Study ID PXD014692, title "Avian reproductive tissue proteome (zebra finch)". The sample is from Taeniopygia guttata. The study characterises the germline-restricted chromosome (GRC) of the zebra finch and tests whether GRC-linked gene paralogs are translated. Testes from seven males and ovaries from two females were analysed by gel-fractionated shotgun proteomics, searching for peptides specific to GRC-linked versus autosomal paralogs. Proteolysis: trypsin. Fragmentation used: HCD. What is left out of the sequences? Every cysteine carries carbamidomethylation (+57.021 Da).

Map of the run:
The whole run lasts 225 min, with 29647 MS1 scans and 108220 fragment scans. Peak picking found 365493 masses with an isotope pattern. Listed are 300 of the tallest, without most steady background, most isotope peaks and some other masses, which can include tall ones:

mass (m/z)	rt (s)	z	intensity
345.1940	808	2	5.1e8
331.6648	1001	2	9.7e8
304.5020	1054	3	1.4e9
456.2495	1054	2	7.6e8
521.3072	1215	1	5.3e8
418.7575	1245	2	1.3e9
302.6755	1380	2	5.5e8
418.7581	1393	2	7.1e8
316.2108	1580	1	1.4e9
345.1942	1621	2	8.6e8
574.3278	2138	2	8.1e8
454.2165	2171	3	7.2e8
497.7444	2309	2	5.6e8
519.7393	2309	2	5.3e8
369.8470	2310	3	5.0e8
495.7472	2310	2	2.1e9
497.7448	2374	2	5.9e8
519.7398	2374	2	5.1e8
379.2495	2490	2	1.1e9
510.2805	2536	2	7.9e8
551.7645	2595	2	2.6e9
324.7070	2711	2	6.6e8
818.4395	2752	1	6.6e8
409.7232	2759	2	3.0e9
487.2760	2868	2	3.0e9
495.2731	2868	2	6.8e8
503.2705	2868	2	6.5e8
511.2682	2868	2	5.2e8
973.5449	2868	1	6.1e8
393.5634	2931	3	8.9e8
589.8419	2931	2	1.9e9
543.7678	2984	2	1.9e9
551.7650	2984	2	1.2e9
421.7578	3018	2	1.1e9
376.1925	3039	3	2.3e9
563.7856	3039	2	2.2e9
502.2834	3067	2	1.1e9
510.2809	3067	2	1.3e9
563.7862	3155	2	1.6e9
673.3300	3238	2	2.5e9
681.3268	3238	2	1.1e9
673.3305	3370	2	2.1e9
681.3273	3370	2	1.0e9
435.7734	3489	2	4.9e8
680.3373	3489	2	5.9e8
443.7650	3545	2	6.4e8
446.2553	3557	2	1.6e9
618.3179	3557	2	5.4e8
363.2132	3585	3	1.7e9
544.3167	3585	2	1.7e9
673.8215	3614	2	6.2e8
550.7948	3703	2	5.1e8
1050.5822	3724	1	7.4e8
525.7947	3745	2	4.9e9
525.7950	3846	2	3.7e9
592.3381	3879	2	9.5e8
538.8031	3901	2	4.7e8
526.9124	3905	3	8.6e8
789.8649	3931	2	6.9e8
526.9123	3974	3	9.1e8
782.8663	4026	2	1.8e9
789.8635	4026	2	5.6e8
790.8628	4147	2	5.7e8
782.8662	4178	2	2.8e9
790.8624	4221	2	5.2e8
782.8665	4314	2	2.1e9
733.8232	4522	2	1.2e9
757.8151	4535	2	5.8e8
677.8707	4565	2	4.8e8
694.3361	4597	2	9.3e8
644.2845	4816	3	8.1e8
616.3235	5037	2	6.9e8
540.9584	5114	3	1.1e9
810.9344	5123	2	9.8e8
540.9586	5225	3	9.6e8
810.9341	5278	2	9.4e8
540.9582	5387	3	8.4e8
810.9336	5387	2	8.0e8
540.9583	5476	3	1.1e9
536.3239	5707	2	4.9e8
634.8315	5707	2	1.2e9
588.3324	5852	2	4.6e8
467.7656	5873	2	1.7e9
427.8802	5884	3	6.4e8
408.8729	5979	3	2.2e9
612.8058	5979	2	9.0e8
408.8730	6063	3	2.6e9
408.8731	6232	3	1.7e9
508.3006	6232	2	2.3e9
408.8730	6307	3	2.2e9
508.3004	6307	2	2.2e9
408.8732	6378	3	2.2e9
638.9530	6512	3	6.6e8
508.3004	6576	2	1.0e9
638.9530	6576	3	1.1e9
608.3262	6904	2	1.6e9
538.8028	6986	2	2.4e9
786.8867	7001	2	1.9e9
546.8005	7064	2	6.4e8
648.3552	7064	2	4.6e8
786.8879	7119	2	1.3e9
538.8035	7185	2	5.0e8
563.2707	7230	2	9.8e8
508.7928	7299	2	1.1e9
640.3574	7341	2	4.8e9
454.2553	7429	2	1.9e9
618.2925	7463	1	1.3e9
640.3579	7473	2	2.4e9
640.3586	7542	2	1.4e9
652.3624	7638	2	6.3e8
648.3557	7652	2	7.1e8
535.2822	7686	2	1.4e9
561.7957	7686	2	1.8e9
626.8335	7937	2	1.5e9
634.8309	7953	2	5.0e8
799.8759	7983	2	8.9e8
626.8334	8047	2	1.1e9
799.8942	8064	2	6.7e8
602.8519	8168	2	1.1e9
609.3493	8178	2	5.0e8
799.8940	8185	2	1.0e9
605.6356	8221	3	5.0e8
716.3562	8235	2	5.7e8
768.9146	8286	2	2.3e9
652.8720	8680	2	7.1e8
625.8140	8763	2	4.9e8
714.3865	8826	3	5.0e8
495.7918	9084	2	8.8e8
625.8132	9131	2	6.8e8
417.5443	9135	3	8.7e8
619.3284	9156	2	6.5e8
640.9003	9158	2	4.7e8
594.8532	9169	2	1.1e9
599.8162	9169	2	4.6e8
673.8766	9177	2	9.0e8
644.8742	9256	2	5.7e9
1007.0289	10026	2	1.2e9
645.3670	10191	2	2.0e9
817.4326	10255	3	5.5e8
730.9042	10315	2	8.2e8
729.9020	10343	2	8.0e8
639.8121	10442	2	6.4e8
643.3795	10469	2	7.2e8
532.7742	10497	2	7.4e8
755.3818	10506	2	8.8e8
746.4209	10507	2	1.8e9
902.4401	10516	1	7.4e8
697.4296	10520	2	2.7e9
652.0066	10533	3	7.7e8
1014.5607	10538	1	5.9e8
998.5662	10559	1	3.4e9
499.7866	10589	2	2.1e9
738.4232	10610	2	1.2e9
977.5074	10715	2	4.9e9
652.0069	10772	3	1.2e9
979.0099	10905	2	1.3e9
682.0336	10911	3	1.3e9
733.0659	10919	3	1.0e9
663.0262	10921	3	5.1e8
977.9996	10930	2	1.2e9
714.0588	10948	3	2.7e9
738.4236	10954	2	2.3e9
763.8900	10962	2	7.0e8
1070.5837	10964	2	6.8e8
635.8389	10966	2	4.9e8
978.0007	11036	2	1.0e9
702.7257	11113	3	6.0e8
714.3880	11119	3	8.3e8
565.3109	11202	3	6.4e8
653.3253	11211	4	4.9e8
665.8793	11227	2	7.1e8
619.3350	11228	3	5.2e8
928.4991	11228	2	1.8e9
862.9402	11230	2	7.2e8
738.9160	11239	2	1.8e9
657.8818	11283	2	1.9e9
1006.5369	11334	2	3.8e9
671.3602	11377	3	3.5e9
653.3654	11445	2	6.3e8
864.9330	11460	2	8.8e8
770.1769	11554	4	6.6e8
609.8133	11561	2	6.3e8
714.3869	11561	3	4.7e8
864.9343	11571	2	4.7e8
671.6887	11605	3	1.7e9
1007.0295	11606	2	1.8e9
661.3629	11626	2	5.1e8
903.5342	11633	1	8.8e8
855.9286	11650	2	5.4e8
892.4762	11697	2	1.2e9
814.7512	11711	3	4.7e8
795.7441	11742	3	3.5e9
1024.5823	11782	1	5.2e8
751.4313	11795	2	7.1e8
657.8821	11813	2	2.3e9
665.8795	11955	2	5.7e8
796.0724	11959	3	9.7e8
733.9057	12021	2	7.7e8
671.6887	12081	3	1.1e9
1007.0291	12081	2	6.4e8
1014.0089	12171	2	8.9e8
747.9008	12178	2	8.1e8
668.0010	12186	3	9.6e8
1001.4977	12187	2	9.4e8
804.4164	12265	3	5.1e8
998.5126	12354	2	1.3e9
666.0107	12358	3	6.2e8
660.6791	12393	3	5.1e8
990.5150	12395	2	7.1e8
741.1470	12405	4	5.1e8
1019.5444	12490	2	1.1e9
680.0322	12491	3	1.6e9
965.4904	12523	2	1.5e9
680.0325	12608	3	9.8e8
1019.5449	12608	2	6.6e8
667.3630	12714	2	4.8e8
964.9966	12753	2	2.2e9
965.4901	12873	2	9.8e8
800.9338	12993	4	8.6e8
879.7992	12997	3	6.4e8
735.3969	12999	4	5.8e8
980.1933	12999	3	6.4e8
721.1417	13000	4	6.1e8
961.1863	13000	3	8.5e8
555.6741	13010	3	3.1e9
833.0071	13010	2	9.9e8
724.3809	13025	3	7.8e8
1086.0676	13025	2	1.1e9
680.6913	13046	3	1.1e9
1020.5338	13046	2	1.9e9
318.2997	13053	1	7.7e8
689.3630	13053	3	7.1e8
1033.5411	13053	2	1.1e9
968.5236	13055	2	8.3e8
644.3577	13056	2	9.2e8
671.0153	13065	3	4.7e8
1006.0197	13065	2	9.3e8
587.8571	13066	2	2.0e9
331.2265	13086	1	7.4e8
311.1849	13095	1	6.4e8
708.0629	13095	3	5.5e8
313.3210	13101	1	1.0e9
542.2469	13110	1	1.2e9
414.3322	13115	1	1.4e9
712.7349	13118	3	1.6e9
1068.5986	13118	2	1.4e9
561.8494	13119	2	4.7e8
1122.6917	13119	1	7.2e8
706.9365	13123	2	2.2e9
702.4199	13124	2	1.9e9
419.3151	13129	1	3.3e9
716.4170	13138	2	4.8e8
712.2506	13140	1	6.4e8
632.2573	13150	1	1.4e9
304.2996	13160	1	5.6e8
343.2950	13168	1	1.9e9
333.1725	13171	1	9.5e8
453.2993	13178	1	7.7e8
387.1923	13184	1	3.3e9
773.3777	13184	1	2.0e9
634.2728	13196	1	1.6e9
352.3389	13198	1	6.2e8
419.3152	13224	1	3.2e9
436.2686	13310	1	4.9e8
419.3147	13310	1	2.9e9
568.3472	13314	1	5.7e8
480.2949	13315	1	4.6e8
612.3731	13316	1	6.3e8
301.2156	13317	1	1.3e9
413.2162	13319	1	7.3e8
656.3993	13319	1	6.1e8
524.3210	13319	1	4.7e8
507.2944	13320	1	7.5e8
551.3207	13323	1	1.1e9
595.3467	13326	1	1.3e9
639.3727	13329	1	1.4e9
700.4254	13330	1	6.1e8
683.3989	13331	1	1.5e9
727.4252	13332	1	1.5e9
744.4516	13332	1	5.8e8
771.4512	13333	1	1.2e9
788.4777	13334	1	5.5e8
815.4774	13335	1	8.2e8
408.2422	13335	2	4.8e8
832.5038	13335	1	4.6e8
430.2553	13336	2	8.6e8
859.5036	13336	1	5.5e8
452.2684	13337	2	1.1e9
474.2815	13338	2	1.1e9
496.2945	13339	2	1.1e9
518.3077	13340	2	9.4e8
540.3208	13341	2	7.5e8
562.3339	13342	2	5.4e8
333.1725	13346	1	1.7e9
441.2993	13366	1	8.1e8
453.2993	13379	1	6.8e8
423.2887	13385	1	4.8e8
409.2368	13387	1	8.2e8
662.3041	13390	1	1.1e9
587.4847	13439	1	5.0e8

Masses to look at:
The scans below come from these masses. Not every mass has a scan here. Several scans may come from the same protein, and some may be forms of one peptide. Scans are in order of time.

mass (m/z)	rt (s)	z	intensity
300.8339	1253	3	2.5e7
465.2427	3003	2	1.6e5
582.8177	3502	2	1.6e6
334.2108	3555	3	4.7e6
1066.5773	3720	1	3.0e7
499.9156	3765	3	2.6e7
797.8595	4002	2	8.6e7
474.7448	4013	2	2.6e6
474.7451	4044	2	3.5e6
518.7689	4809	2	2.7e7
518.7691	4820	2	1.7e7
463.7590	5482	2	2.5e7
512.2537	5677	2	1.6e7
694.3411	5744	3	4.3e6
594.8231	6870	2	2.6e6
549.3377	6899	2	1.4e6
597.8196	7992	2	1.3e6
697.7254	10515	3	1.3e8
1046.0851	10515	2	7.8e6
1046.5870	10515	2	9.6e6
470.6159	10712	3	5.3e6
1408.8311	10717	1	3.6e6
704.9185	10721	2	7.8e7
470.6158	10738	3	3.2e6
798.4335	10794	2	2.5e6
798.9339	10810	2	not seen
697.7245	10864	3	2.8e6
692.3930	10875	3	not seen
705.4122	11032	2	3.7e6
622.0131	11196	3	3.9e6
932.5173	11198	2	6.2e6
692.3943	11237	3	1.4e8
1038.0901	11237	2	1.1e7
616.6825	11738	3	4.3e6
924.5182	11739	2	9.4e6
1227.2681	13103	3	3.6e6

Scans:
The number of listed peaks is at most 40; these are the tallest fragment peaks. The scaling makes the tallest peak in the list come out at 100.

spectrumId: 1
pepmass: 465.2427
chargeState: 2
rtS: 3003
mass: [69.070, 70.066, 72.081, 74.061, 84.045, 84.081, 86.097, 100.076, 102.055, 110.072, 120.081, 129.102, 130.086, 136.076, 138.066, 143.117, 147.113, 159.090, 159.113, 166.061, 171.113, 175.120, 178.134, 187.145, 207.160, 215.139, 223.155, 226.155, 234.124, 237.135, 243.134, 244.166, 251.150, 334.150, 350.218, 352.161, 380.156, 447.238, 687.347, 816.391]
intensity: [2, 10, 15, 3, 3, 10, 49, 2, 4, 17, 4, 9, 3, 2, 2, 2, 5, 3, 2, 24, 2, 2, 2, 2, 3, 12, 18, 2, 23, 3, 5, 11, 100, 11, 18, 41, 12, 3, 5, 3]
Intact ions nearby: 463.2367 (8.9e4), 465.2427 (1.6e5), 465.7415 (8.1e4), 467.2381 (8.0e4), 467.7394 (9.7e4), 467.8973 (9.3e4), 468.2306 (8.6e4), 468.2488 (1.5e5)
Peaks accounted for: 147.113: y1 +K, 244.166: y2 +P, 687.347: y6, 816.391: y7 +E, 243.134: b2 +IE, 129.102: y1-H2O, 130.086: y1-NH3, 226.155: y2-H2O, 215.139: a2, 70.066: imm(P), 84.045: imm(E-H2O), 84.081: imm(K-NH3), 86.097: imm(L/I), 102.055: imm(E), 159.090: imm(W)
Likeliest peptide: IEAADWPK - 70%
Protein: Hematopoietic prostaglandin D synthase (HPGDS, H0YY59), if the peptide is right

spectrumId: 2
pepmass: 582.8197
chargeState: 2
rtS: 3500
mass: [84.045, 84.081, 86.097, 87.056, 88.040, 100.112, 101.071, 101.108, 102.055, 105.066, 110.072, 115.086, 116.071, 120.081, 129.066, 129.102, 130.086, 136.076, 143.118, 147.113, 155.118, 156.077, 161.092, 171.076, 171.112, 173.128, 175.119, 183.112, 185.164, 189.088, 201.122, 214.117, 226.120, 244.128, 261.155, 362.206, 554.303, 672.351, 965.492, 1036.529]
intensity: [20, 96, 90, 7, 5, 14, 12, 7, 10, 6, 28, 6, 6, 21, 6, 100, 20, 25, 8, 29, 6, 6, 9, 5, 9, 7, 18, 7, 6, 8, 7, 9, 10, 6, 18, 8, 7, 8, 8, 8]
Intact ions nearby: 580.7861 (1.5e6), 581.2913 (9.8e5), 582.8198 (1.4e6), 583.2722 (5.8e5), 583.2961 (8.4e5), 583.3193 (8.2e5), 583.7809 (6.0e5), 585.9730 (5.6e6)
Peaks accounted for: 147.113: y1 +K, 261.155: y2 +N, 362.206: y3 +T, 965.492: y8, 1036.529: y9 +A, 129.102: y1-H2O, 130.086: y1-NH3, 244.128: y2-NH3, 183.112: b2-NH3, 101.108: a1, 84.081: imm(K-NH3), 86.097: imm(L/I), 87.056: imm(N), 88.040: imm(D), 120.081: imm(F)
Likeliest peptide: KAFDDILTNK - 99%
Protein: Hematopoietic prostaglandin D synthase (HPGDS, H0YY59)

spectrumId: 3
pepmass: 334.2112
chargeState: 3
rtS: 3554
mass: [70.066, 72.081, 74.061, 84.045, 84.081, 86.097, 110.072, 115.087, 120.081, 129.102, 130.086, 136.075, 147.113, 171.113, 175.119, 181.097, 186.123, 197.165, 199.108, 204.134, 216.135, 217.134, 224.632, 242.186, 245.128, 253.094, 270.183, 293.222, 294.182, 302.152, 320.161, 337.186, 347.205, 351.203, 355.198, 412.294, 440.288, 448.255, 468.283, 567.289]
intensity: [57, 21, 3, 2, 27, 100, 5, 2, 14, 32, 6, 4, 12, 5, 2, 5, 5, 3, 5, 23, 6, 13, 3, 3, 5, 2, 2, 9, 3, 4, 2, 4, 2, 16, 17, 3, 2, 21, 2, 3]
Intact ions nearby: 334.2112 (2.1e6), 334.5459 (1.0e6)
Peaks accounted for: 147.113: y1 +K, 74.061: y1(2+), 204.134: y2 +G, 351.203: y3 +F, 448.255: y4 +P, 224.632: y4(2+), 242.186: b2 +IK, 440.288: b4 +PT, 129.102: y1-H2O, 130.086: y1-NH3, 186.123: y2-H2O, 412.294: a4, 171.113: internal-PT-CO, 181.097: internal-PT-H2O, 199.108: internal-PT, 217.134: internal-PF-CO, 245.128: internal-PF, 302.152: internal-PFG, 70.066: imm(P), 84.081: imm(K-NH3), 86.097: imm(L/I), 120.081: imm(F)
Likeliest peptide: IKPTIPFGK - 99%
Protein: Hematopoietic prostaglandin D synthase (HPGDS, H0YY59)

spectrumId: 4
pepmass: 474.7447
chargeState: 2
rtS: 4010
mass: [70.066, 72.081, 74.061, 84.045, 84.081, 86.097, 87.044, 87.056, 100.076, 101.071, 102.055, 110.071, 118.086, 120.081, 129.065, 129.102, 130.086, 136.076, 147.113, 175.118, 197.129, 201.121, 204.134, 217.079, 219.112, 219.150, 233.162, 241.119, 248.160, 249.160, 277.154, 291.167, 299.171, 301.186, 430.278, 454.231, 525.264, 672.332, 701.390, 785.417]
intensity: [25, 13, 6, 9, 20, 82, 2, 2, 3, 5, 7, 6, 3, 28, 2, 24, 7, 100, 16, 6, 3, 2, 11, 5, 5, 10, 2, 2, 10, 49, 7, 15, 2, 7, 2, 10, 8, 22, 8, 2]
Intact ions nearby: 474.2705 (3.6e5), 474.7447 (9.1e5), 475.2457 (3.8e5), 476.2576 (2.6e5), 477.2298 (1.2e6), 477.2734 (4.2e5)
Peaks accounted for: 147.113: y1 +K, 204.134: y2 +G, 291.167: y3 +S, 454.231: y4 +Y, 525.264: y5 +A, 672.332: y6 +F, 785.417: y7 +L, 277.154: b2 +YL, 129.102: y1-H2O, 130.086: y1-NH3, 249.160: a2, 219.112: internal-FA, 84.081: imm(K-NH3), 86.097: imm(L/I), 120.081: imm(F), 136.076: imm(Y)
Likeliest peptide: YLFAYSGK - 99%
Protein: Hematopoietic prostaglandin D synthase (HPGDS, H0YY59)

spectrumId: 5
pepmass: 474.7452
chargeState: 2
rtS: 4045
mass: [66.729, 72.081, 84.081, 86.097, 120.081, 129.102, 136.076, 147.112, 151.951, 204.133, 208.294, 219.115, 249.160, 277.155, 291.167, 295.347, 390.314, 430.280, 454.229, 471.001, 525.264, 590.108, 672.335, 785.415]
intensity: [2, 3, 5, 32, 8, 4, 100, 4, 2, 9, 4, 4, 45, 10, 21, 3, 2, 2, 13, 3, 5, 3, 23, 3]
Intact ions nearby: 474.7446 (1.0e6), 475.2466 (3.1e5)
The same precursor as scan 4. The peaks in common include that scan's b2, y1, y2, y3, y4, y5, y6 and y7.
Peaks accounted for: 147.112: y1 +K, 204.133: y2 +G, 291.167: y3 +S, 454.229: y4 +Y, 525.264: y5 +A, 672.335: y6 +F, 785.415: y7 +L, 277.155: b2 +YL, 129.102: y1-H2O, 249.160: a2, 84.081: imm(K-NH3), 86.097: imm(L/I), 120.081: imm(F), 136.076: imm(Y)
Likeliest peptide: YLFAYSGK - 99%
Protein: Hematopoietic prostaglandin D synthase (HPGDS, H0YY59)

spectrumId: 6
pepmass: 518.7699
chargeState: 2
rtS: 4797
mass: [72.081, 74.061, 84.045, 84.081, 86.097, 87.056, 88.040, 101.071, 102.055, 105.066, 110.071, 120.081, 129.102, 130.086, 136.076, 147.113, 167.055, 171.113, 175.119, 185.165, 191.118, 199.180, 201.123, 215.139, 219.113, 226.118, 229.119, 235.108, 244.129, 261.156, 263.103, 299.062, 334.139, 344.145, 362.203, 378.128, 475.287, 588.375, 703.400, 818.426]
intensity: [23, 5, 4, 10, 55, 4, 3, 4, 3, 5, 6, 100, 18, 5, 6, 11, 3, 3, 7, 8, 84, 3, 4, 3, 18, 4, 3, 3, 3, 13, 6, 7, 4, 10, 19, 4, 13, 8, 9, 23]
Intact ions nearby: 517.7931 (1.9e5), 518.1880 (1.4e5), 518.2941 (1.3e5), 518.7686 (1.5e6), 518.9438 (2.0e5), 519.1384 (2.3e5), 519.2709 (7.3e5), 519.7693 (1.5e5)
Compared with scan 2, this peptide measures about 128.10 Da lighter. Recurring here: scan 2's y1, y2 and y3.
Peaks accounted for: 147.113: y1 +K, 261.156: y2 +N, 362.203: y3 +T, 475.287: y4 +L, 588.375: y5 +I, 703.400: y6 +D, 818.426: y7 +D, 219.113: b2 +AF, 334.139: b3 +D, 129.102: y1-H2O, 130.086: y1-NH3, 244.129: y2-NH3, 191.118: a2, 201.123: internal-DI-CO, 215.139: internal-LT, 229.119: internal-DI, 235.108: internal-FD-CO, 263.103: internal-FD, 344.145: internal-DDI, 378.128: internal-FDD, 74.061: imm(T), 84.081: imm(K-NH3), 86.097: imm(L/I), 87.056: imm(N), 88.040: imm(D), 120.081: imm(F)
Likeliest peptide: AFDDILTNK - 99%
Protein: Hematopoietic prostaglandin D synthase (HPGDS, H0YY59)

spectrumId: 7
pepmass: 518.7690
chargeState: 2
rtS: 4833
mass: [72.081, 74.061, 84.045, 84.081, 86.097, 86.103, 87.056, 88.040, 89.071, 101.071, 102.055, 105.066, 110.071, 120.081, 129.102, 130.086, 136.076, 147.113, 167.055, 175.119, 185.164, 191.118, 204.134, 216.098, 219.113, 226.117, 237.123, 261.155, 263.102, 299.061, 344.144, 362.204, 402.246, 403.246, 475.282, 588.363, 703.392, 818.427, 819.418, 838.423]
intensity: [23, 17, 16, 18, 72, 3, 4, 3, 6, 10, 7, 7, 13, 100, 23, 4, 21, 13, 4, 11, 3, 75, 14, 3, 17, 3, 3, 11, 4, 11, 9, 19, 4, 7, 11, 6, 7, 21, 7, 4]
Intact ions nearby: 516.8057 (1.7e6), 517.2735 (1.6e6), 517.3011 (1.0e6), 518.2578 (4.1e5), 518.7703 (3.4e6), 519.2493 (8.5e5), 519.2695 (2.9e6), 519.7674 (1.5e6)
The same precursor as scan 6. The peaks in common include that scan's b2, y1, y2, y3, y4, y5, y6 and y7.
Peaks accounted for: 147.113: y1 +K, 261.155: y2 +N, 362.204: y3 +T, 475.282: y4 +L, 588.363: y5 +I, 703.392: y6 +D, 818.427: y7 +D, 219.113: b2 +AF, 129.102: y1-H2O, 130.086: y1-NH3, 191.118: a2, 216.098: internal-TN, 263.102: internal-FD, 344.144: internal-DDI, 74.061: imm(T), 84.081: imm(K-NH3), 86.097: imm(L/I), 87.056: imm(N), 88.040: imm(D), 120.081: imm(F)
Likeliest peptide: AFDDILTNK - 99%
Protein: Hematopoietic prostaglandin D synthase (HPGDS, H0YY59)

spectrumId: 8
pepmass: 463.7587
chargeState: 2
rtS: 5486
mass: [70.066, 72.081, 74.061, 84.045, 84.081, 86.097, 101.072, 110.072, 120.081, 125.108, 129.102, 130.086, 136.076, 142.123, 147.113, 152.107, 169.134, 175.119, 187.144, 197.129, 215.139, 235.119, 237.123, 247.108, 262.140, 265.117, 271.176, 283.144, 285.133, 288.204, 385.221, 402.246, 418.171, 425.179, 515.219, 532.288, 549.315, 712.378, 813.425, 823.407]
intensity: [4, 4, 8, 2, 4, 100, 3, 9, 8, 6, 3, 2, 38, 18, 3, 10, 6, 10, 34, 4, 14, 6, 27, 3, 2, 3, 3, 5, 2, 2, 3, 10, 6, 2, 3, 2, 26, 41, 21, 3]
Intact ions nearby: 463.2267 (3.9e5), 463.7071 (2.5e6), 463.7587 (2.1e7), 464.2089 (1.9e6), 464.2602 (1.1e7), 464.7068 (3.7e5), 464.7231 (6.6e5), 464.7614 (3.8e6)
Peaks accounted for: 175.119: y1 +R, 288.204: y2 +L, 402.246: y3 +N, 549.315: y4 +F, 712.378: y5 +Y, 813.425: y6 +T, 215.139: b2 +LT, 271.176: y2-NH3, 385.221: y3-NH3, 532.288: y4-NH3, 197.129: b2-H2O, 187.144: a2, 237.123: internal-TY-CO, 247.108: internal-TY-H2O, 265.117: internal-TY, 425.179: internal-YFN, 74.061: imm(T), 86.097: imm(L/I), 120.081: imm(F), 136.076: imm(Y)
Likeliest peptide: LTYFNLR - 99%
Protein: Hematopoietic prostaglandin D synthase (HPGDS, H0YY59)

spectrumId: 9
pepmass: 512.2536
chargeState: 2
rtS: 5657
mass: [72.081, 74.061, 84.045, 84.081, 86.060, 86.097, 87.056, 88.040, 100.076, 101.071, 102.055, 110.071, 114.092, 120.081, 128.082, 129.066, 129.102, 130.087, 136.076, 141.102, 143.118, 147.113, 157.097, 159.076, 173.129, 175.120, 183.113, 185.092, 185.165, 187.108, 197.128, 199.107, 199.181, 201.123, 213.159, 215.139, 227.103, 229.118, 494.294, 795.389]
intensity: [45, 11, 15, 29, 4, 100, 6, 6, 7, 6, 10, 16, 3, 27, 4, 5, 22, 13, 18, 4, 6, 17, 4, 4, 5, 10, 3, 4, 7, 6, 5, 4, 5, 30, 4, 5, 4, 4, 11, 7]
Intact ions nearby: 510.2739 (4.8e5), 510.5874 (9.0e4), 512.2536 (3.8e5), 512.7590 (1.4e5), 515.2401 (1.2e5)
Peaks accounted for: 147.113: y1 +K, 795.389: y7, 229.118: b2 +DL, 129.102: y1-H2O, 130.087: y1-NH3, 88.040: a1, 201.123: a2, 74.061: imm(T), 84.081: imm(K-NH3), 86.097: imm(L/I), 120.081: imm(F)
Likeliest peptide: DLDTFLGDK - 90%
Protein: Hematopoietic prostaglandin D synthase (HPGDS, H0YY59)

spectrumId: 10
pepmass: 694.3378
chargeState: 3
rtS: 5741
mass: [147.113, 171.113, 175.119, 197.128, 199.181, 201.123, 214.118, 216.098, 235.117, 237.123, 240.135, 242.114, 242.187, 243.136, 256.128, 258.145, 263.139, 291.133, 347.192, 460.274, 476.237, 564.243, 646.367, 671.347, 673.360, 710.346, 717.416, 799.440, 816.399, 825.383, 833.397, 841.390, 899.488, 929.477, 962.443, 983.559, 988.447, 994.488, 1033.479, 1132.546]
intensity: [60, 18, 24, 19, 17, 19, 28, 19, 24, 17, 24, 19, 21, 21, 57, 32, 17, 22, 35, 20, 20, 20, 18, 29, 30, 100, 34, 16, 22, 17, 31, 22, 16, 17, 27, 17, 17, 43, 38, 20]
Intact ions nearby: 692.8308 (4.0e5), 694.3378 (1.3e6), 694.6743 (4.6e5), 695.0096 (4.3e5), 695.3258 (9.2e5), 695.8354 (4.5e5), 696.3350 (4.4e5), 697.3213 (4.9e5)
Peaks accounted for: 147.113: y1 +K, 476.237: y4 +DVD, 710.346: y6 +PH, 994.488: y9 +GNL, 841.390: b7, 988.447: b8 +F, 564.243: internal-PHDVD
Likeliest peptide: YPDSHQLFVGNLPHDVDK - 90%
Protein: G3BP stress granule assembly factor 1 (G3BP1, H0YR71)

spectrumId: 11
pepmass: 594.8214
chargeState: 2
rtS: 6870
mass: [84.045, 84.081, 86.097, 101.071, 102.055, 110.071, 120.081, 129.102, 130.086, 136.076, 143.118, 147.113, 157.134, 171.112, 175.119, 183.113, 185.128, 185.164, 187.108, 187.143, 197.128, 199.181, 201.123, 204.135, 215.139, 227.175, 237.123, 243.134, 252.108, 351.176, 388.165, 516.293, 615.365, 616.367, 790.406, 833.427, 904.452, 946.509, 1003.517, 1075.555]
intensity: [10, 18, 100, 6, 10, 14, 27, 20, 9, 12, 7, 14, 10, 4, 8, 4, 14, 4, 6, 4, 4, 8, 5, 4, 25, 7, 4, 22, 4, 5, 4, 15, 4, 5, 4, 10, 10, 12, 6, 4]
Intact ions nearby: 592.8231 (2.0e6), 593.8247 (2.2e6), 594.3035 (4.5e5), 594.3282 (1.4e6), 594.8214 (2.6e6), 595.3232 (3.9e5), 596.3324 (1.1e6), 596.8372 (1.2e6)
Peaks accounted for: 147.113: y1 +K, 833.427: y7, 946.509: y8 +L, 1075.555: y9 +E, 243.134: b2 +LE, 129.102: y1-H2O, 130.086: y1-NH3, 215.139: a2, 183.113: internal-LS-H2O, 199.181: internal-LL-CO, 201.123: internal-LS, 227.175: internal-LL, 84.045: imm(E-H2O), 84.081: imm(K-NH3), 86.097: imm(L/I), 102.055: imm(E)
Likeliest peptide: LELSEDELLK - 90%
Protein: Ankyrin repeat, SAM and basic leucine zipper domain-containing protein 1 (ASZ1, H0Z3L0)

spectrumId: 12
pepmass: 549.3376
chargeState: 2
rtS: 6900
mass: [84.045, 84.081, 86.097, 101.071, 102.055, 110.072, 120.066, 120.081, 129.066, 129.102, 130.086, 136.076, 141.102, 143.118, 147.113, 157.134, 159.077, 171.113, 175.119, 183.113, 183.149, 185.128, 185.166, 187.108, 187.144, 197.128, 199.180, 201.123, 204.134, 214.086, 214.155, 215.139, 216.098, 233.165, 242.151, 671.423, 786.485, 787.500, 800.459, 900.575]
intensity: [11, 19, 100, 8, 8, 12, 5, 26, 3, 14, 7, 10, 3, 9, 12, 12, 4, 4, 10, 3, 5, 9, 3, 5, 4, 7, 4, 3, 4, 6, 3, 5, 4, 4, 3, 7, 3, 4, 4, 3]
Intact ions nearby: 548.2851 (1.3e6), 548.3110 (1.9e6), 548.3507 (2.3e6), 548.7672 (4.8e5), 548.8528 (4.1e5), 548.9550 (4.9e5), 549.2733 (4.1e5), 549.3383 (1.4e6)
Peaks accounted for: 175.119: y1 +R, 671.423: y6, 800.459: y7 +E, 185.128: b2 +LA, 157.134: a2, 84.045: imm(E-H2O), 86.097: imm(L/I), 101.071: imm(Q), 102.055: imm(E)
Likeliest peptide: LALEGIVVQR - 90%
Protein: General transcription factor IIF subunit 2 (GTF2F2, H0ZQ16)

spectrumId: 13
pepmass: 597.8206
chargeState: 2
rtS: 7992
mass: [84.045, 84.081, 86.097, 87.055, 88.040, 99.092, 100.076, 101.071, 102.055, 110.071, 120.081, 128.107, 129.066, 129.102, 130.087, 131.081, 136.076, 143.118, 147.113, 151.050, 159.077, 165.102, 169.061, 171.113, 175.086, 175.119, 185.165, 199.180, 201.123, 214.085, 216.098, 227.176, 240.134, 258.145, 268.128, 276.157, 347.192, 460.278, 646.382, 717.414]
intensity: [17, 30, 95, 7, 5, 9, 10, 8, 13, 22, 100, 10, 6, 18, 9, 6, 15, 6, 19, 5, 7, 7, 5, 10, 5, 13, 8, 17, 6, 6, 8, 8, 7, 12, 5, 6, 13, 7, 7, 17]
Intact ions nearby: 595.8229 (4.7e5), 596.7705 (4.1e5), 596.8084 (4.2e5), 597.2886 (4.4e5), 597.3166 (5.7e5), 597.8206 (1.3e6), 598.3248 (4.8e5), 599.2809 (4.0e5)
Peaks accounted for: none made
Likeliest peptide: unknown

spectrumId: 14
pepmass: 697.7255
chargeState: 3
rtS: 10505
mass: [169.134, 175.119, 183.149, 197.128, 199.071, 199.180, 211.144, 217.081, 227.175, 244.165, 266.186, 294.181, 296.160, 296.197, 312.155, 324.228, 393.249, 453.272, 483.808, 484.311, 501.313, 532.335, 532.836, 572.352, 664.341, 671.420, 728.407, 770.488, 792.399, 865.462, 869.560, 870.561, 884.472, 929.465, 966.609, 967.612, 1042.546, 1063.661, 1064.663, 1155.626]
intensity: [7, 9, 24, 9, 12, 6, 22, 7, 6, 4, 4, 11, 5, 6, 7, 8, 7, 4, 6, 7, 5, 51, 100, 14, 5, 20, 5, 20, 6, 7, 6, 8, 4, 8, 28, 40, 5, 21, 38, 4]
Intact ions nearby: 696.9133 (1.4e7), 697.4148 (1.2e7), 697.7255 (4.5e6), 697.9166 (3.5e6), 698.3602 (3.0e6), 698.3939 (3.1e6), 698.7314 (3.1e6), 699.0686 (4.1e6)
Peaks accounted for: 175.119: y1 +R, 664.341: y6, 792.399: y7 +Q, 929.465: y8 +H, 1042.546: y9 +I, 1155.626: y10 +I, 884.472: y16(2+), 211.144: b2 +LP, 324.228: b3 +I, 728.407: y7-CH4SO, 865.462: y8-CH4SO, 183.149: a2
Likeliest peptide: LPILEVDGVIIHQSLAM(+15.99)AR - 90%
Protein: Hematopoietic prostaglandin D synthase (HPGDS, H0YY59)
Further peaks fit a co-eluting peptide: ESLPPVVVAAAALR, charge 2, m/z 696.91; its peaks: 217.081: b2, 501.313: y5, 572.352: y6, 671.420: y7, 770.488: y8, 869.560: y9, 966.609: y10, 1063.661: y11

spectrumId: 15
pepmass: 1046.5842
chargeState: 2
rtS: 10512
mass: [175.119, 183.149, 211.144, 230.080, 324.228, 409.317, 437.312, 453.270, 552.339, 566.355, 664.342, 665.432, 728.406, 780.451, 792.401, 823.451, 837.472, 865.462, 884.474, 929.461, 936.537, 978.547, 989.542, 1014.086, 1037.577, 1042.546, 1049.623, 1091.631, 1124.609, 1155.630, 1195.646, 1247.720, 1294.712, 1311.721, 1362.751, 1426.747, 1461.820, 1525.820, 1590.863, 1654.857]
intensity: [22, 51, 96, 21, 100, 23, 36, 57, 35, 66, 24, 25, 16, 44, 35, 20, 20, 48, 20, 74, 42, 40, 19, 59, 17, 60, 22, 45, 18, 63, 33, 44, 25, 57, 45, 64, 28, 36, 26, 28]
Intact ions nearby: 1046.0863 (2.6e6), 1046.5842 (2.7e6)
Peaks accounted for: 175.119: y1 +R, 664.342: y6, 792.401: y7 +Q, 929.461: y8 +H, 1042.546: y9 +I, 1155.630: y10 +I, 1311.721: y12 +GV, 1426.747: y13 +D, 1525.820: y14 +V, 1654.857: y15 +E, 884.474: y16(2+) +L, 989.542: y18(2+) +PI, 211.144: b2 +LP, 324.228: b3 +I, 437.312: b4 +L, 566.355: b5 +E, 780.451: b7 +VD, 837.472: b8 +G, 936.537: b9 +V, 1049.623: b10 +I, 728.406: y7-CH4SO, 865.462: y8-CH4SO, 978.547: y9-CH4SO, 1091.631: y10-CH4SO, 1247.720: y12-CH4SO, 1362.751: y13-CH4SO, 1461.820: y14-CH4SO, 1590.863: y15-CH4SO, 183.149: a2, 409.317: a4, 1014.086: p-CH4SO(2+), 1037.577: p-NH3(2+), 453.270: internal-PILE, 552.339: internal-PILEV
Likeliest peptide: LPILEVDGVIIHQSLAM(+15.99)AR picked at isotope +1 - 99%
Protein: Hematopoietic prostaglandin D synthase (HPGDS, H0YY59)

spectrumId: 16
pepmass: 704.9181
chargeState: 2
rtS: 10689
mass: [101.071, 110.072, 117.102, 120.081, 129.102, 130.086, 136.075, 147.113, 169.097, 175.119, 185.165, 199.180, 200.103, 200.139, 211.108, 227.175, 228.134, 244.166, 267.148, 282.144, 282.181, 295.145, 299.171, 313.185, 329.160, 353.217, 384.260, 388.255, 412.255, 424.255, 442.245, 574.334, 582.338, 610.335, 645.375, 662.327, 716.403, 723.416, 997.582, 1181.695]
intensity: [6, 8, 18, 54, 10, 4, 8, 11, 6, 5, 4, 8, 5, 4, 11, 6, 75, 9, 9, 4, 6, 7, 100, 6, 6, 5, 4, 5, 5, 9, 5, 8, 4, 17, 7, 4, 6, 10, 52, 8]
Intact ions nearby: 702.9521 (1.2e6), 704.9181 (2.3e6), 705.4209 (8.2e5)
Peaks accounted for: 147.113: y1 +K, 388.255: y3 +IQ, 574.334: y4 +W, 645.375: y5 +A, 716.403: y6 +A, 997.582: y9 +PAI, 1181.695: y11 +AL, 228.134: b2 +VQ, 299.171: b3 +A, 412.255: b4 +L, 129.102: y1-H2O, 130.086: y1-NH3, 211.108: b2-NH3, 282.144: b3-NH3, 200.139: a2, 384.260: a4, 169.097: internal-PA, 200.103: internal-QA, 282.181: internal-ALP, 313.185: internal-QAL, 329.160: internal-AAW, 353.217: internal-ALPA, 424.255: internal-PAIAA, 442.245: internal-IAAW, 610.335: internal-PAIAAW, 101.071: imm(Q)
Likeliest peptide: VQALPAIAAWIQK - 99%
Protein: Hematopoietic prostaglandin D synthase (HPGDS, H0YY59)

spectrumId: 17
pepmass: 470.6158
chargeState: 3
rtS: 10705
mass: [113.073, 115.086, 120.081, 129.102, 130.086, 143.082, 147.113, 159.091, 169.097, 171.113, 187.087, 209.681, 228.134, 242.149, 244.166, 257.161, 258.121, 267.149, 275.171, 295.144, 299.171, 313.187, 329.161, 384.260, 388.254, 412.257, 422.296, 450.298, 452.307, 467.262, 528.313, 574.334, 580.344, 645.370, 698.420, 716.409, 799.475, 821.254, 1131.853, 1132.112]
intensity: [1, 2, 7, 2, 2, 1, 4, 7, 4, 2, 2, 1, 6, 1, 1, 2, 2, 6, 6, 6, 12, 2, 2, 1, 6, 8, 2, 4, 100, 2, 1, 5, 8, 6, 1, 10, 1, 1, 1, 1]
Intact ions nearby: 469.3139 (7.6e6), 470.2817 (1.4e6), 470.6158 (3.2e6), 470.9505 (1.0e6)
Peaks accounted for: 147.113: y1 +K, 275.171: y2 +Q, 388.254: y3 +I, 574.334: y4 +W, 645.370: y5 +A, 716.409: y6 +A, 228.134: b2 +VQ, 299.171: b3 +A, 412.257: b4 +L, 580.344: b6 +PA, 129.102: y1-H2O, 130.086: y1-NH3, 257.161: y2-H2O, 384.260: a4, 313.187: internal-QAL, 329.161: internal-AAW, 159.091: imm(W)
Likeliest peptide: VQALPAIAAWIQK picked at isotope +1 - 99%
Protein: Hematopoietic prostaglandin D synthase (HPGDS, H0YY59)

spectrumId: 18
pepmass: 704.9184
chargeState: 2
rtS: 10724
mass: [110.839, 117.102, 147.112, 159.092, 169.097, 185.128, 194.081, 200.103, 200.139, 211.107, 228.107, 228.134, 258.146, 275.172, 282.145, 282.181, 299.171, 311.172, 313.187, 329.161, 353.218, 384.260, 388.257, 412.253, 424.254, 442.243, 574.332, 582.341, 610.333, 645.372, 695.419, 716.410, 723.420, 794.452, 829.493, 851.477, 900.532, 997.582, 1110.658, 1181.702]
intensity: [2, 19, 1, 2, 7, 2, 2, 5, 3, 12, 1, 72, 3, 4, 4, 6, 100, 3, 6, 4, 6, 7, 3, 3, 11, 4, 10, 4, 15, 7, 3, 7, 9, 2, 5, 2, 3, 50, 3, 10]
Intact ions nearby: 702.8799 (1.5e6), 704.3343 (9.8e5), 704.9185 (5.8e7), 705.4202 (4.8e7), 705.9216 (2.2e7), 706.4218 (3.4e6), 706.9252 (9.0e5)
The same precursor as scan 16. Shared peaks include that scan's b4, y1, y3, y4, y5, y6, y9 and y11.
Peaks accounted for: 147.112: y1 +K, 275.172: y2 +Q, 388.257: y3 +I, 574.332: y4 +W, 645.372: y5 +A, 716.410: y6 +A, 829.493: y7 +I, 900.532: y8 +A, 997.582: y9 +P, 1110.658: y10 +L, 1181.702: y11 +A, 228.134: b2 +VQ, 299.171: b3 +A, 412.253: b4 +L, 258.146: y2-NH3, 211.107: b2-NH3, 282.145: b3-NH3, 200.139: a2, 384.260: a4, 169.097: internal-PA, 185.128: internal-AL, 200.103: internal-QA, 282.181: internal-ALP, 313.187: internal-QAL, 329.161: internal-AAW, 353.218: internal-ALPA, 424.254: internal-PAIAA, 442.243: internal-IAAW, 610.333: internal-PAIAAW, 159.092: imm(W)
Likeliest peptide: VQALPAIAAWIQK - 99%
Protein: Hematopoietic prostaglandin D synthase (HPGDS, H0YY59)

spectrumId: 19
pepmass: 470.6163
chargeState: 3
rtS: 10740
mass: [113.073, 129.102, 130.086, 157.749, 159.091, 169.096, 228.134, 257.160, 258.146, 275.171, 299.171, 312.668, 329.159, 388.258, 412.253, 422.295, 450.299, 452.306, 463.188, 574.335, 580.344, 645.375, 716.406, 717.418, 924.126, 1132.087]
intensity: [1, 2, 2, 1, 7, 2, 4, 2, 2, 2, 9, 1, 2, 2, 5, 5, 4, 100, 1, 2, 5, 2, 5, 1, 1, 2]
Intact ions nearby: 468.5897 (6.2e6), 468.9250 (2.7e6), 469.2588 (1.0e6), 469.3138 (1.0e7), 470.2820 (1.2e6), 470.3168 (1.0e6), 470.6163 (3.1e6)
Peaks accounted for: 275.171: y2 +QK, 388.258: y3 +I, 574.335: y4 +W, 645.375: y5 +A, 716.406: y6 +A, 228.134: b2 +VQ, 299.171: b3 +A, 412.253: b4 +L, 580.344: b6 +PA, 129.102: y1-H2O, 130.086: y1-NH3, 257.160: y2-H2O, 258.146: y2-NH3, 329.159: internal-AAW, 159.091: imm(W)
Likeliest peptide: VQALPAIAAWIQK picked at isotope +1 - 99%
Protein: Hematopoietic prostaglandin D synthase (HPGDS, H0YY59)

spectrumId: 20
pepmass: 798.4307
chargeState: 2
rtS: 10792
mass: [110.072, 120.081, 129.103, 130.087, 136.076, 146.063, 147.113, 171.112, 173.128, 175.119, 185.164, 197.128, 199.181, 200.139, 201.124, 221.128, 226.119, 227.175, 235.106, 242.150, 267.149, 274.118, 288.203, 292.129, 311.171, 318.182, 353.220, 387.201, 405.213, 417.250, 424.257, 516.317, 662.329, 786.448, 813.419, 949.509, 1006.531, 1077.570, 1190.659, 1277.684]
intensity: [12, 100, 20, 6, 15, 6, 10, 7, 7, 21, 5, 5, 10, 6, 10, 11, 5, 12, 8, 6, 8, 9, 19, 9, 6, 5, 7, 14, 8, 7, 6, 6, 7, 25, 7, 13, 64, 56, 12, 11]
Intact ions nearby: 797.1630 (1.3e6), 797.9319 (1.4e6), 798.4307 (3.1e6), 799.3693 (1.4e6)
Peaks accounted for: 175.119: y1 +R, 288.203: y2 +L, 417.250: y3 +E, 516.317: y4 +V, 786.448: y7 +GNV, 949.509: y8 +Y, 1006.531: y9 +G, 1077.570: y10 +A, 1190.659: y11 +L, 1277.684: y12 +S, 171.112: b2 +LG, 318.182: b3 +F, 405.213: b4 +S, 387.201: b4-H2O, 173.128: internal-SL-CO, 201.124: internal-SL, 235.106: internal-FS, 242.150: internal-LAG, 274.118: internal-GFS-H2O, 292.129: internal-GFS, 120.081: imm(F), 136.076: imm(Y)
Likeliest peptide: LGFSLAGYGNVVELR picked at isotope +1 - 99%
Protein: G3BP stress granule assembly factor 1 (G3BP1, H0YR71)

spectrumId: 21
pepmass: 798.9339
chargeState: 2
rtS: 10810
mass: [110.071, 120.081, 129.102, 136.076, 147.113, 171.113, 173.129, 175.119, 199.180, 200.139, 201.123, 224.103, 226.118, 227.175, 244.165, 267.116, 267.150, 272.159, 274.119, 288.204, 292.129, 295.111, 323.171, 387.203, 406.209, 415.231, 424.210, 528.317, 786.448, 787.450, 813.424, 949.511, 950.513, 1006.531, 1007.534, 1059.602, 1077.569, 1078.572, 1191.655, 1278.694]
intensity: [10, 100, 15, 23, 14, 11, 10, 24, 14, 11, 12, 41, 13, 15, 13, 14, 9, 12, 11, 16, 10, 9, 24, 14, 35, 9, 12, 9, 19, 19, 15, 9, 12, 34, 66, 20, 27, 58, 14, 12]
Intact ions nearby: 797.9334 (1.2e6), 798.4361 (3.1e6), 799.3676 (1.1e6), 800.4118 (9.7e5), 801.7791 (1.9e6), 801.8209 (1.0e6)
Peaks accounted for: 175.119: y1 +R, 288.204: y2 +L, 786.448: y7, 949.511: y8 +Y, 1006.531: y9 +G, 1077.569: y10 +A, 171.113: b2 +LG, 387.203: b4-H2O, 272.159: internal-SLA, 274.119: internal-GFS-H2O, 292.129: internal-GFS, 120.081: imm(F), 136.076: imm(Y), 787.450: y7 M+1, 950.513: y8 M+1, 1007.534: y9 M+1, 1078.572: y10 M+1
Likeliest peptide: LGFSLAGYGNVVELR picked at isotope +2 - 99%
Protein: G3BP stress granule assembly factor 1 (G3BP1, H0YR71)

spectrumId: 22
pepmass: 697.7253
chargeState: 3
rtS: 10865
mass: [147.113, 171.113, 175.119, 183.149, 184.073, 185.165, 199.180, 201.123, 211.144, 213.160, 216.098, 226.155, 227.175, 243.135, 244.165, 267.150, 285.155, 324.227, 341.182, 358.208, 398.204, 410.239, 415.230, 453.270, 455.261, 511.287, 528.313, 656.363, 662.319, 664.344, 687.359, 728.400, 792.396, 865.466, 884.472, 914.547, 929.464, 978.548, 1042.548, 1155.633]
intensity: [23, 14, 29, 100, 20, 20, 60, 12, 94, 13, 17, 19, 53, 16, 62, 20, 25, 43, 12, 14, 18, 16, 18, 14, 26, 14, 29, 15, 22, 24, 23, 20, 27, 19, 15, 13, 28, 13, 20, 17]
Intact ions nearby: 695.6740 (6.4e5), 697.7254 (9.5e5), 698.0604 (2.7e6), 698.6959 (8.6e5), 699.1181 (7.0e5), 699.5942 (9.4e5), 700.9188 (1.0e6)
Same precursor as scan 14, but 6 min later. Shared peaks include scan 14's b3, y1, y6, y7, y8, y9, y10 and y16(2+).
Peaks accounted for: 175.119: y1 +R, 664.344: y6, 792.396: y7 +Q, 929.464: y8 +H, 1042.548: y9 +I, 1155.633: y10 +I, 656.363: y12(2+) +GV, 884.472: y16(2+), 211.144: b2 +LP, 324.227: b3 +I, 728.400: y7-CH4SO, 865.466: y8-CH4SO, 978.548: y9-CH4SO, 183.149: a2, 453.270: internal-PILE
Likeliest peptide: LPILEVDGVIIHQSLAM(+15.99)AR - 99%
Protein: Hematopoietic prostaglandin D synthase (HPGDS, H0YY59)

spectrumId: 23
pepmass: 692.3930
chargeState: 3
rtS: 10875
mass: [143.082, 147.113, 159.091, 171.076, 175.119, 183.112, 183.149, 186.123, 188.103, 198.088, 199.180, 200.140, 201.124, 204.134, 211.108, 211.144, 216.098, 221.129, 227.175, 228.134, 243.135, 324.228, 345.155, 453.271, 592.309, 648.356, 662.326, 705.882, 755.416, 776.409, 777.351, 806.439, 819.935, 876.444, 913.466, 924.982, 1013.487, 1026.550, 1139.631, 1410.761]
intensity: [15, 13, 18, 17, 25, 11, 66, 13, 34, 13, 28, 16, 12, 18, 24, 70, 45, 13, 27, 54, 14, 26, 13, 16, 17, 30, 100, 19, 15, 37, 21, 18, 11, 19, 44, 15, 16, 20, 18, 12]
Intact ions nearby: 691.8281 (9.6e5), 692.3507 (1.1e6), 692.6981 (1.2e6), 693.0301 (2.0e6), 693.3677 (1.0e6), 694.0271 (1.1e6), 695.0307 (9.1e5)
Compared with scan 22, the neutral mass is about 16.00 Da lighter. Shared peaks include scan 22's b2, b3 and y1. Moved by the same mass: scan 22's y6 to 648.356, y7 to 776.409, y8 to 913.466, y9 to 1026.550, y10 to 1139.631.
Peaks accounted for: 175.119: y1 +R, 648.356: y6, 776.409: y7 +Q, 913.466: y8 +H, 1026.550: y9 +I, 1139.631: y10 +I, 1410.761: y13 +DGV, 705.882: y13(2+), 755.416: y14(2+) +V, 819.935: y15(2+) +E, 211.144: b2 +LP, 324.228: b3 +I, 183.149: a2, 453.271: internal-PILE
Likeliest peptide: LPILEVDGVIIHQSLAMAR - 99%
Protein: Hematopoietic prostaglandin D synthase (HPGDS, H0YY59)

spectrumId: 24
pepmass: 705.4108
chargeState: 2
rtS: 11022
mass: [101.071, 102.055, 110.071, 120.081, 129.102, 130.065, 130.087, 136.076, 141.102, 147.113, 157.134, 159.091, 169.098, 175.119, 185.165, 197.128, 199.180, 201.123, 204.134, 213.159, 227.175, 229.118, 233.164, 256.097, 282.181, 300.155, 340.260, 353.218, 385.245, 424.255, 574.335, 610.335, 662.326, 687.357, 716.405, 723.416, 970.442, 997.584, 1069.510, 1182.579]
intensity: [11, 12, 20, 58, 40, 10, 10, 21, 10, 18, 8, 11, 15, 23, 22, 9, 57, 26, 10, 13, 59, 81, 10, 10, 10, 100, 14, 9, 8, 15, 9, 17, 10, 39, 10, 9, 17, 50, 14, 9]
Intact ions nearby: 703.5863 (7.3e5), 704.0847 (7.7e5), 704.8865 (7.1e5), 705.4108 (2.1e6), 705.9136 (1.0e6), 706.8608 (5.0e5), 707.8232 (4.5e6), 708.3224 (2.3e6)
Against scan 18, this peptide measures about 0.98 Da heavier. The peaks in common include scan 18's y1, y4, y6 and y9. Moved by the same mass: scan 18's b2 to 229.118, b3 to 300.155.
Peaks accounted for: 147.113: y1 +K, 574.335: y4 +WIQ, 716.405: y6 +AA, 997.584: y9 +PAI, 229.118: b2 +VQ(+0.98), 300.155: b3 +A, 129.102: y1-H2O, 130.087: y1-NH3, 201.123: a2, 282.181: internal-ALP, 353.218: internal-ALPA, 424.255: internal-PAIAA, 610.335: internal-PAIAAW, 101.071: imm(Q), 159.091: imm(W)
Likeliest peptide: VQ(+0.98)ALPAIAAWIQK - 99%
Protein: Hematopoietic prostaglandin D synthase (HPGDS, H0YY59)

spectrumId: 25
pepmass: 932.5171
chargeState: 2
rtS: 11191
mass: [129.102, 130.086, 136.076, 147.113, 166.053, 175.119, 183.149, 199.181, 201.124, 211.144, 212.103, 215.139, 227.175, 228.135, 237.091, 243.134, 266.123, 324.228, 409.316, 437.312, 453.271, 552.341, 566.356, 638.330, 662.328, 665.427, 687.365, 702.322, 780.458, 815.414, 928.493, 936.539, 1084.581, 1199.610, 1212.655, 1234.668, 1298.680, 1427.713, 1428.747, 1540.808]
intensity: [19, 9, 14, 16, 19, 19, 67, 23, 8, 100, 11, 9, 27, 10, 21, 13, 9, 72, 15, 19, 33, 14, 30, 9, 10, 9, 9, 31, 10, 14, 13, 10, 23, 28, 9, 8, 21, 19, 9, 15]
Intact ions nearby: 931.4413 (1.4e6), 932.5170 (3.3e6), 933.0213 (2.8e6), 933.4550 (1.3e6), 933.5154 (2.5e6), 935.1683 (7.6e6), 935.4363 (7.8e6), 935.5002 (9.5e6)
Relative to scan 22, this peptide measures about 227.13 Da lighter. The peaks in common include that scan's b2 and b3. Shifted by that mass: scan 22's y8 to 702.322 (y6 here), y9 to 815.414 (y7 here), y10 to 928.493 (y8 here).
Peaks accounted for: 166.053: y1 +M(+15.99), 237.091: y2 +A, 702.322: y6, 815.414: y7 +I, 928.493: y8 +I, 1084.581: y10 +GV, 1199.610: y11 +D, 1298.680: y12 +V, 1427.713: y13 +E, 1540.808: y14 +L, 211.144: b2 +LP, 324.228: b3 +I, 437.312: b4 +L, 566.356: b5 +E, 665.427: b6 +V, 780.458: b7 +D, 936.539: b9 +GV, 638.330: y6-CH4SO, 183.149: a2, 409.316: a4, 199.181: internal-IL-CO, 201.124: internal-SL, 215.139: internal-LE-CO, 227.175: internal-IL, 243.134: internal-LE, 266.123: internal-HQ, 453.271: internal-PILE, 552.341: internal-PILEV
Likeliest peptide: LPILEVDGVIIHQSLAM(+15.99) - 99%
Protein: Hematopoietic prostaglandin D synthase (HPGDS, H0YY59)

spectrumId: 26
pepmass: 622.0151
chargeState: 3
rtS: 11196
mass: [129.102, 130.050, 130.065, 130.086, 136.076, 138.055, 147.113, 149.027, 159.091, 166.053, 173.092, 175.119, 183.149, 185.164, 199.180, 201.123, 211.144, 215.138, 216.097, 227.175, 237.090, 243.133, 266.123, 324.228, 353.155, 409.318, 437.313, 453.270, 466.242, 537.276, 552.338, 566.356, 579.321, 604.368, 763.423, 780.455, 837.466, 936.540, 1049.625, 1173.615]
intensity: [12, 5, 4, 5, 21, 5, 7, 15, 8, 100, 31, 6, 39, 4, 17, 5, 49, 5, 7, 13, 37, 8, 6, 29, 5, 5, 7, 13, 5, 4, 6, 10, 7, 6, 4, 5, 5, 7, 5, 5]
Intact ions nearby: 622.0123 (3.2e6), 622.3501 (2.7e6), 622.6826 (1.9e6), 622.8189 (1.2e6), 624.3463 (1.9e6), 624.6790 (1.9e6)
The same neutral mass as scan 25, at another charge and at about the same time. Recurring here: that scan's b2, b3, b4, b5, b7, b9, y1 and y2.
Peaks accounted for: 166.053: y1 +M(+15.99), 237.090: y2 +A, 211.144: b2 +LP, 324.228: b3 +I, 437.313: b4 +L, 566.356: b5 +E, 780.455: b7 +VD, 837.466: b8 +G, 936.540: b9 +V, 1049.625: b10 +I, 173.092: y2-CH4SO, 183.149: a2, 409.318: a4, 199.180: internal-IL-CO, 201.123: internal-SL, 215.138: internal-LE-CO, 216.097: internal-QS, 227.175: internal-IL, 243.133: internal-LE, 266.123: internal-HQ, 353.155: internal-HQS, 453.270: internal-PILE, 466.242: internal-IHQS, 552.338: internal-PILEV
Likeliest peptide: LPILEVDGVIIHQSLAM(+15.99) - 99%
Protein: Hematopoietic prostaglandin D synthase (HPGDS, H0YY59)

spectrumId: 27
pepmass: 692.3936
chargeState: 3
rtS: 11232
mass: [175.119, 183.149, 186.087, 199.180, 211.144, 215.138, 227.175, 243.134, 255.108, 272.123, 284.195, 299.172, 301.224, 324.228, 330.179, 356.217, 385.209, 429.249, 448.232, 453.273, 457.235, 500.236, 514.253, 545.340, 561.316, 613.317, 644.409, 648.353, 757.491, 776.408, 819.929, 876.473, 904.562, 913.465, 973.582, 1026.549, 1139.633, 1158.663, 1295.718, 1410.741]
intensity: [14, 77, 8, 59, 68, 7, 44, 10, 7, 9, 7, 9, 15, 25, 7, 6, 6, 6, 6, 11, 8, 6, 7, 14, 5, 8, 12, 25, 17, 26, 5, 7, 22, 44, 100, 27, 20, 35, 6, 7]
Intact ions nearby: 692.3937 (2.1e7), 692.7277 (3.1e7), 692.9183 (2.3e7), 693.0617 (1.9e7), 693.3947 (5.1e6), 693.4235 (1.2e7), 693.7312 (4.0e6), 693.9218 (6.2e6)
The same precursor as scan 23, but 6 min later. Shared peaks include scan 23's y1, y6, y7, y8, y9, y10, y13 and y15(2+).
Peaks accounted for: 175.119: y1 +R, 448.232: y4 +AMA, 561.316: y5 +L, 648.353: y6 +S, 776.408: y7 +Q, 913.465: y8 +H, 457.235: y8(2+), 1026.549: y9 +I, 1139.633: y10 +I, 1295.718: y12 +GV, 1410.741: y13 +D, 819.929: y15(2+) +EV, 876.473: y16(2+) +L, 211.144: b2 +LP, 324.228: b3 +I, 183.149: a2, 199.180: internal-IL-CO, 215.138: internal-LE-CO, 227.175: internal-IL, 243.134: internal-LE, 272.123: internal-VDG, 356.217: internal-ILE, 385.209: internal-DGVI, 453.273: internal-PILE
Likeliest peptide: LPILEVDGVIIHQSLAMAR - 99%
Protein: Hematopoietic prostaglandin D synthase (HPGDS, H0YY59)

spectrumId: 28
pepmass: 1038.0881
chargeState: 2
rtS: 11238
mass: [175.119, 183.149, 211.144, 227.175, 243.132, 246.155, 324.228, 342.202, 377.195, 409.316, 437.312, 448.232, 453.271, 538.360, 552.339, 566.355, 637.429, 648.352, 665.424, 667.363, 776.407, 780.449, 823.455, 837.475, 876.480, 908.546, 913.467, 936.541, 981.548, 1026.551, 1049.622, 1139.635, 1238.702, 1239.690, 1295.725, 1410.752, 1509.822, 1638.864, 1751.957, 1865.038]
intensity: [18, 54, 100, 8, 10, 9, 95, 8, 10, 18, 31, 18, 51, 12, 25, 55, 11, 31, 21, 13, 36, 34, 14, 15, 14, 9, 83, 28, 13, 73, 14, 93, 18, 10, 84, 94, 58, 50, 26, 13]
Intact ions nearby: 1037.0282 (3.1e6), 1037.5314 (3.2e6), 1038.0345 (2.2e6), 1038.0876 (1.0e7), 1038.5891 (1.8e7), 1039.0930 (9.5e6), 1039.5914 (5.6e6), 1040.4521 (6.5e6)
Same neutral mass as scan 27, at another charge and at about the same time. The peaks in common include that scan's y6, y7, y8, y9, y10, y12, y13 and y16(2+).
Peaks accounted for: 175.119: y1 +R, 246.155: y2 +A, 377.195: y3 +M, 448.232: y4 +A, 648.352: y6 +SL, 776.407: y7 +Q, 913.467: y8 +H, 1026.551: y9 +I, 1139.635: y10 +I, 1238.702: y11 +V, 1295.725: y12 +G, 1410.752: y13 +D, 1509.822: y14 +V, 1638.864: y15 +E, 1751.957: y16 +L, 876.480: y16(2+), 1865.038: y17 +I, 981.548: y18(2+) +P, 211.144: b2 +LP, 324.228: b3 +I, 437.312: b4 +L, 566.355: b5 +E, 665.424: b6 +V, 780.449: b7 +D, 837.475: b8 +G, 936.541: b9 +V, 1049.622: b10 +I, 183.149: a2, 409.316: a4, 538.360: a5, 637.429: a6, 908.546: a9, 227.175: internal-IL, 243.132: internal-LE, 342.202: internal-LEV, 453.271: internal-PILE, 552.339: internal-PILEV, 667.363: internal-PILEVD
Likeliest peptide: LPILEVDGVIIHQSLAMAR - 99%
Protein: Hematopoietic prostaglandin D synthase (HPGDS, H0YY59)

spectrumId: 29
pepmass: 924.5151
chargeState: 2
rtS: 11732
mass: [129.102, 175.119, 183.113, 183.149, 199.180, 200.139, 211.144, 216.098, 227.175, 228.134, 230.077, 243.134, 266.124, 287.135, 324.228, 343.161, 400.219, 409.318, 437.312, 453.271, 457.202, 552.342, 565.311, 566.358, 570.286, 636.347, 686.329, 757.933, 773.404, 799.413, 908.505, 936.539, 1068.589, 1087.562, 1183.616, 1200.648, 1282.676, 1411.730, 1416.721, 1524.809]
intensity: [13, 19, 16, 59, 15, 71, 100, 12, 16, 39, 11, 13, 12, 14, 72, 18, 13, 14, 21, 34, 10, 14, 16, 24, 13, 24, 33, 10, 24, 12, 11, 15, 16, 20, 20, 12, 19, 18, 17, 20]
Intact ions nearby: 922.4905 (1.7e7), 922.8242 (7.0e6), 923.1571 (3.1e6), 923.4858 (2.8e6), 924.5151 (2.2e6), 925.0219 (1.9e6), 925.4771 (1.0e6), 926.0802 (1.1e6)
Compared with scan 25, this peptide measures about 16.00 Da lighter. The peaks in common include scan 25's b2, b3, b4, b5 and b9. Moved by the same mass: that scan's y6 to 686.329, y7 to 799.413, y10 to 1068.589, y11 to 1183.616, y12 to 1282.676.
Peaks accounted for: 686.329: y6, 799.413: y7 +I, 1068.589: y10 +GVI, 1183.616: y11 +D, 1282.676: y12 +V, 1411.730: y13 +E, 1524.809: y14 +L, 211.144: b2 +LP, 324.228: b3 +I, 437.312: b4 +L, 566.358: b5 +E, 936.539: b9, 757.933: b14(2+), 183.149: a2, 409.318: a4, 199.180: internal-IL-CO, 216.098: internal-QS, 227.175: internal-IL, 243.134: internal-LE, 266.124: internal-HQ, 400.219: internal-QSLA, 453.271: internal-PILE, 552.342: internal-PILEV
Likeliest peptide: LPILEVDGVIIHQSLAM - 99%
Protein: Hematopoietic prostaglandin D synthase (HPGDS, H0YY59)

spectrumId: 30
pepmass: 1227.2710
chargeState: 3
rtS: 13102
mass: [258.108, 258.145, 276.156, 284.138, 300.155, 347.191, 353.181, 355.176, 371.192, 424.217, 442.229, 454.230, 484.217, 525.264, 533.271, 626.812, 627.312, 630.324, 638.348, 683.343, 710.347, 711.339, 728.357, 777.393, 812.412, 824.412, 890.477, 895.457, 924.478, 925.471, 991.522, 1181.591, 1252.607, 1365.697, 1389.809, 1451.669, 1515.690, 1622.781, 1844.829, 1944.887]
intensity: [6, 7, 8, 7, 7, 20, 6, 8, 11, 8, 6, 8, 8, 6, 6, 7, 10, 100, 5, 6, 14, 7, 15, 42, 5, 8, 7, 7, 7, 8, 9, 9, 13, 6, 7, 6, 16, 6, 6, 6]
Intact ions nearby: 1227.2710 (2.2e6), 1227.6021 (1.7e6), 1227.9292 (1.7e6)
Peaks accounted for: 276.156: y2 +EK, 347.191: y3 +A, 533.271: y4 +W, 630.324: y5 +P, 777.393: y6 +F, 890.477: y7 +L, 991.522: y8 +T, 1515.690: y12, 1844.829: y15 +DTI, 258.108: b3 +EAG, 371.192: b4 +L, 442.229: b5 +A, 627.312: b7 +GQ, 728.357: b8 +T, 924.478: b10 +PV, 1181.591: b12 +EQ, 1252.607: b13 +A, 1365.697: b14 +L, 258.145: y2-H2O, 353.181: b4-H2O, 424.217: b5-H2O, 710.347: b8-H2O, 284.138: internal-PW, 300.155: internal-LAD, 355.176: internal-PWA, 454.230: internal-PVEQ, 484.217: internal-PWAE, 525.264: internal-PVEQA, 638.348: internal-PVEQAL
Likeliest peptide: EAGLAGQTPVEQALADAIVDTIDDFM(+15.99)TLFPWAEK picked at isotope +1 - 99%
Protein: Hematopoietic prostaglandin D synthase (HPGDS, H0YY59)

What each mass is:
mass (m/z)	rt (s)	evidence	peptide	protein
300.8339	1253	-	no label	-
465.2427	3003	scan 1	IEAADWPK (uncertain)	HPGDS, if the peptide is right
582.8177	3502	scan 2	KAFDDILTNK	HPGDS
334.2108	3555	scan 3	IKPTIPFGK	HPGDS
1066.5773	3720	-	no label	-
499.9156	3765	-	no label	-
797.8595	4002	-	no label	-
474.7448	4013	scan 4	YLFAYSGK	HPGDS
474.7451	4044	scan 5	YLFAYSGK	HPGDS
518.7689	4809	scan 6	AFDDILTNK	HPGDS
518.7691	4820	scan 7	AFDDILTNK	HPGDS
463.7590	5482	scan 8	LTYFNLR	HPGDS
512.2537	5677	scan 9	DLDTFLGDK	HPGDS
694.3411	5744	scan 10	YPDSHQLFVGNLPHDVDK	G3BP1
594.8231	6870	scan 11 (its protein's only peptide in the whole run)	LELSEDELLK	ASZ1 (rests on one peptide)
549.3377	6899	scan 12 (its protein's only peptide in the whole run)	LALEGIVVQR	GTF2F2 (rests on one peptide)
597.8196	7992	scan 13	no label	-
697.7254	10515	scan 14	LPILEVDGVIIHQSLAM(+15.99)AR	HPGDS
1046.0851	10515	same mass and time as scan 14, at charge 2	LPILEVDGVIIHQSLAM(+15.99)AR	HPGDS
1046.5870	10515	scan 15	LPILEVDGVIIHQSLAM(+15.99)AR picked at isotope +1	HPGDS
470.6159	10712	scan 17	VQALPAIAAWIQK picked at isotope +1	HPGDS
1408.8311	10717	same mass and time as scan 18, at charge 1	VQALPAIAAWIQK	HPGDS
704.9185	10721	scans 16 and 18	VQALPAIAAWIQK	HPGDS
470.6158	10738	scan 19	VQALPAIAAWIQK picked at isotope +1	HPGDS
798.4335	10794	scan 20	LGFSLAGYGNVVELR picked at isotope +1	G3BP1
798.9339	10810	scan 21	LGFSLAGYGNVVELR picked at isotope +2	G3BP1
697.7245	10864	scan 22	LPILEVDGVIIHQSLAM(+15.99)AR	HPGDS
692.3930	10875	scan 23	LPILEVDGVIIHQSLAMAR	HPGDS
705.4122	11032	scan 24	VQ(+0.98)ALPAIAAWIQK	HPGDS
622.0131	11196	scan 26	LPILEVDGVIIHQSLAM(+15.99)	HPGDS
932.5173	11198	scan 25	LPILEVDGVIIHQSLAM(+15.99)	HPGDS
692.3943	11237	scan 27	LPILEVDGVIIHQSLAMAR	HPGDS
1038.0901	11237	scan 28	LPILEVDGVIIHQSLAMAR	HPGDS
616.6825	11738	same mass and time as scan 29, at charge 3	LPILEVDGVIIHQSLAM	HPGDS
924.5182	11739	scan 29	LPILEVDGVIIHQSLAM	HPGDS
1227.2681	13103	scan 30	EAGLAGQTPVEQALADAIVDTIDDFM(+15.99)TLFPWAEK picked at isotope +1	HPGDS

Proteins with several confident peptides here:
- Scans 2, 3, 4, 5, 6, 7, 8, 9, 14, 15, 16, 17, 18, 19, 22, 23, 24, 25, 26, 27, 28, 29 and 30: 10 peptides of Hematopoietic prostaglandin D synthase (HPGDS, H0YY59). These scans cover residues 51-57, 65-72, 87-114, 119-152, 159-168, 175-183 and 226-238 of its 244 residues. Scan 1 may belong here too.
- Scans 10, 20 and 21: 2 peptides of G3BP stress granule assembly factor 1 (G3BP1, H0YR71). These scans cover residues 335-352 and 362-376 of its 483 residues.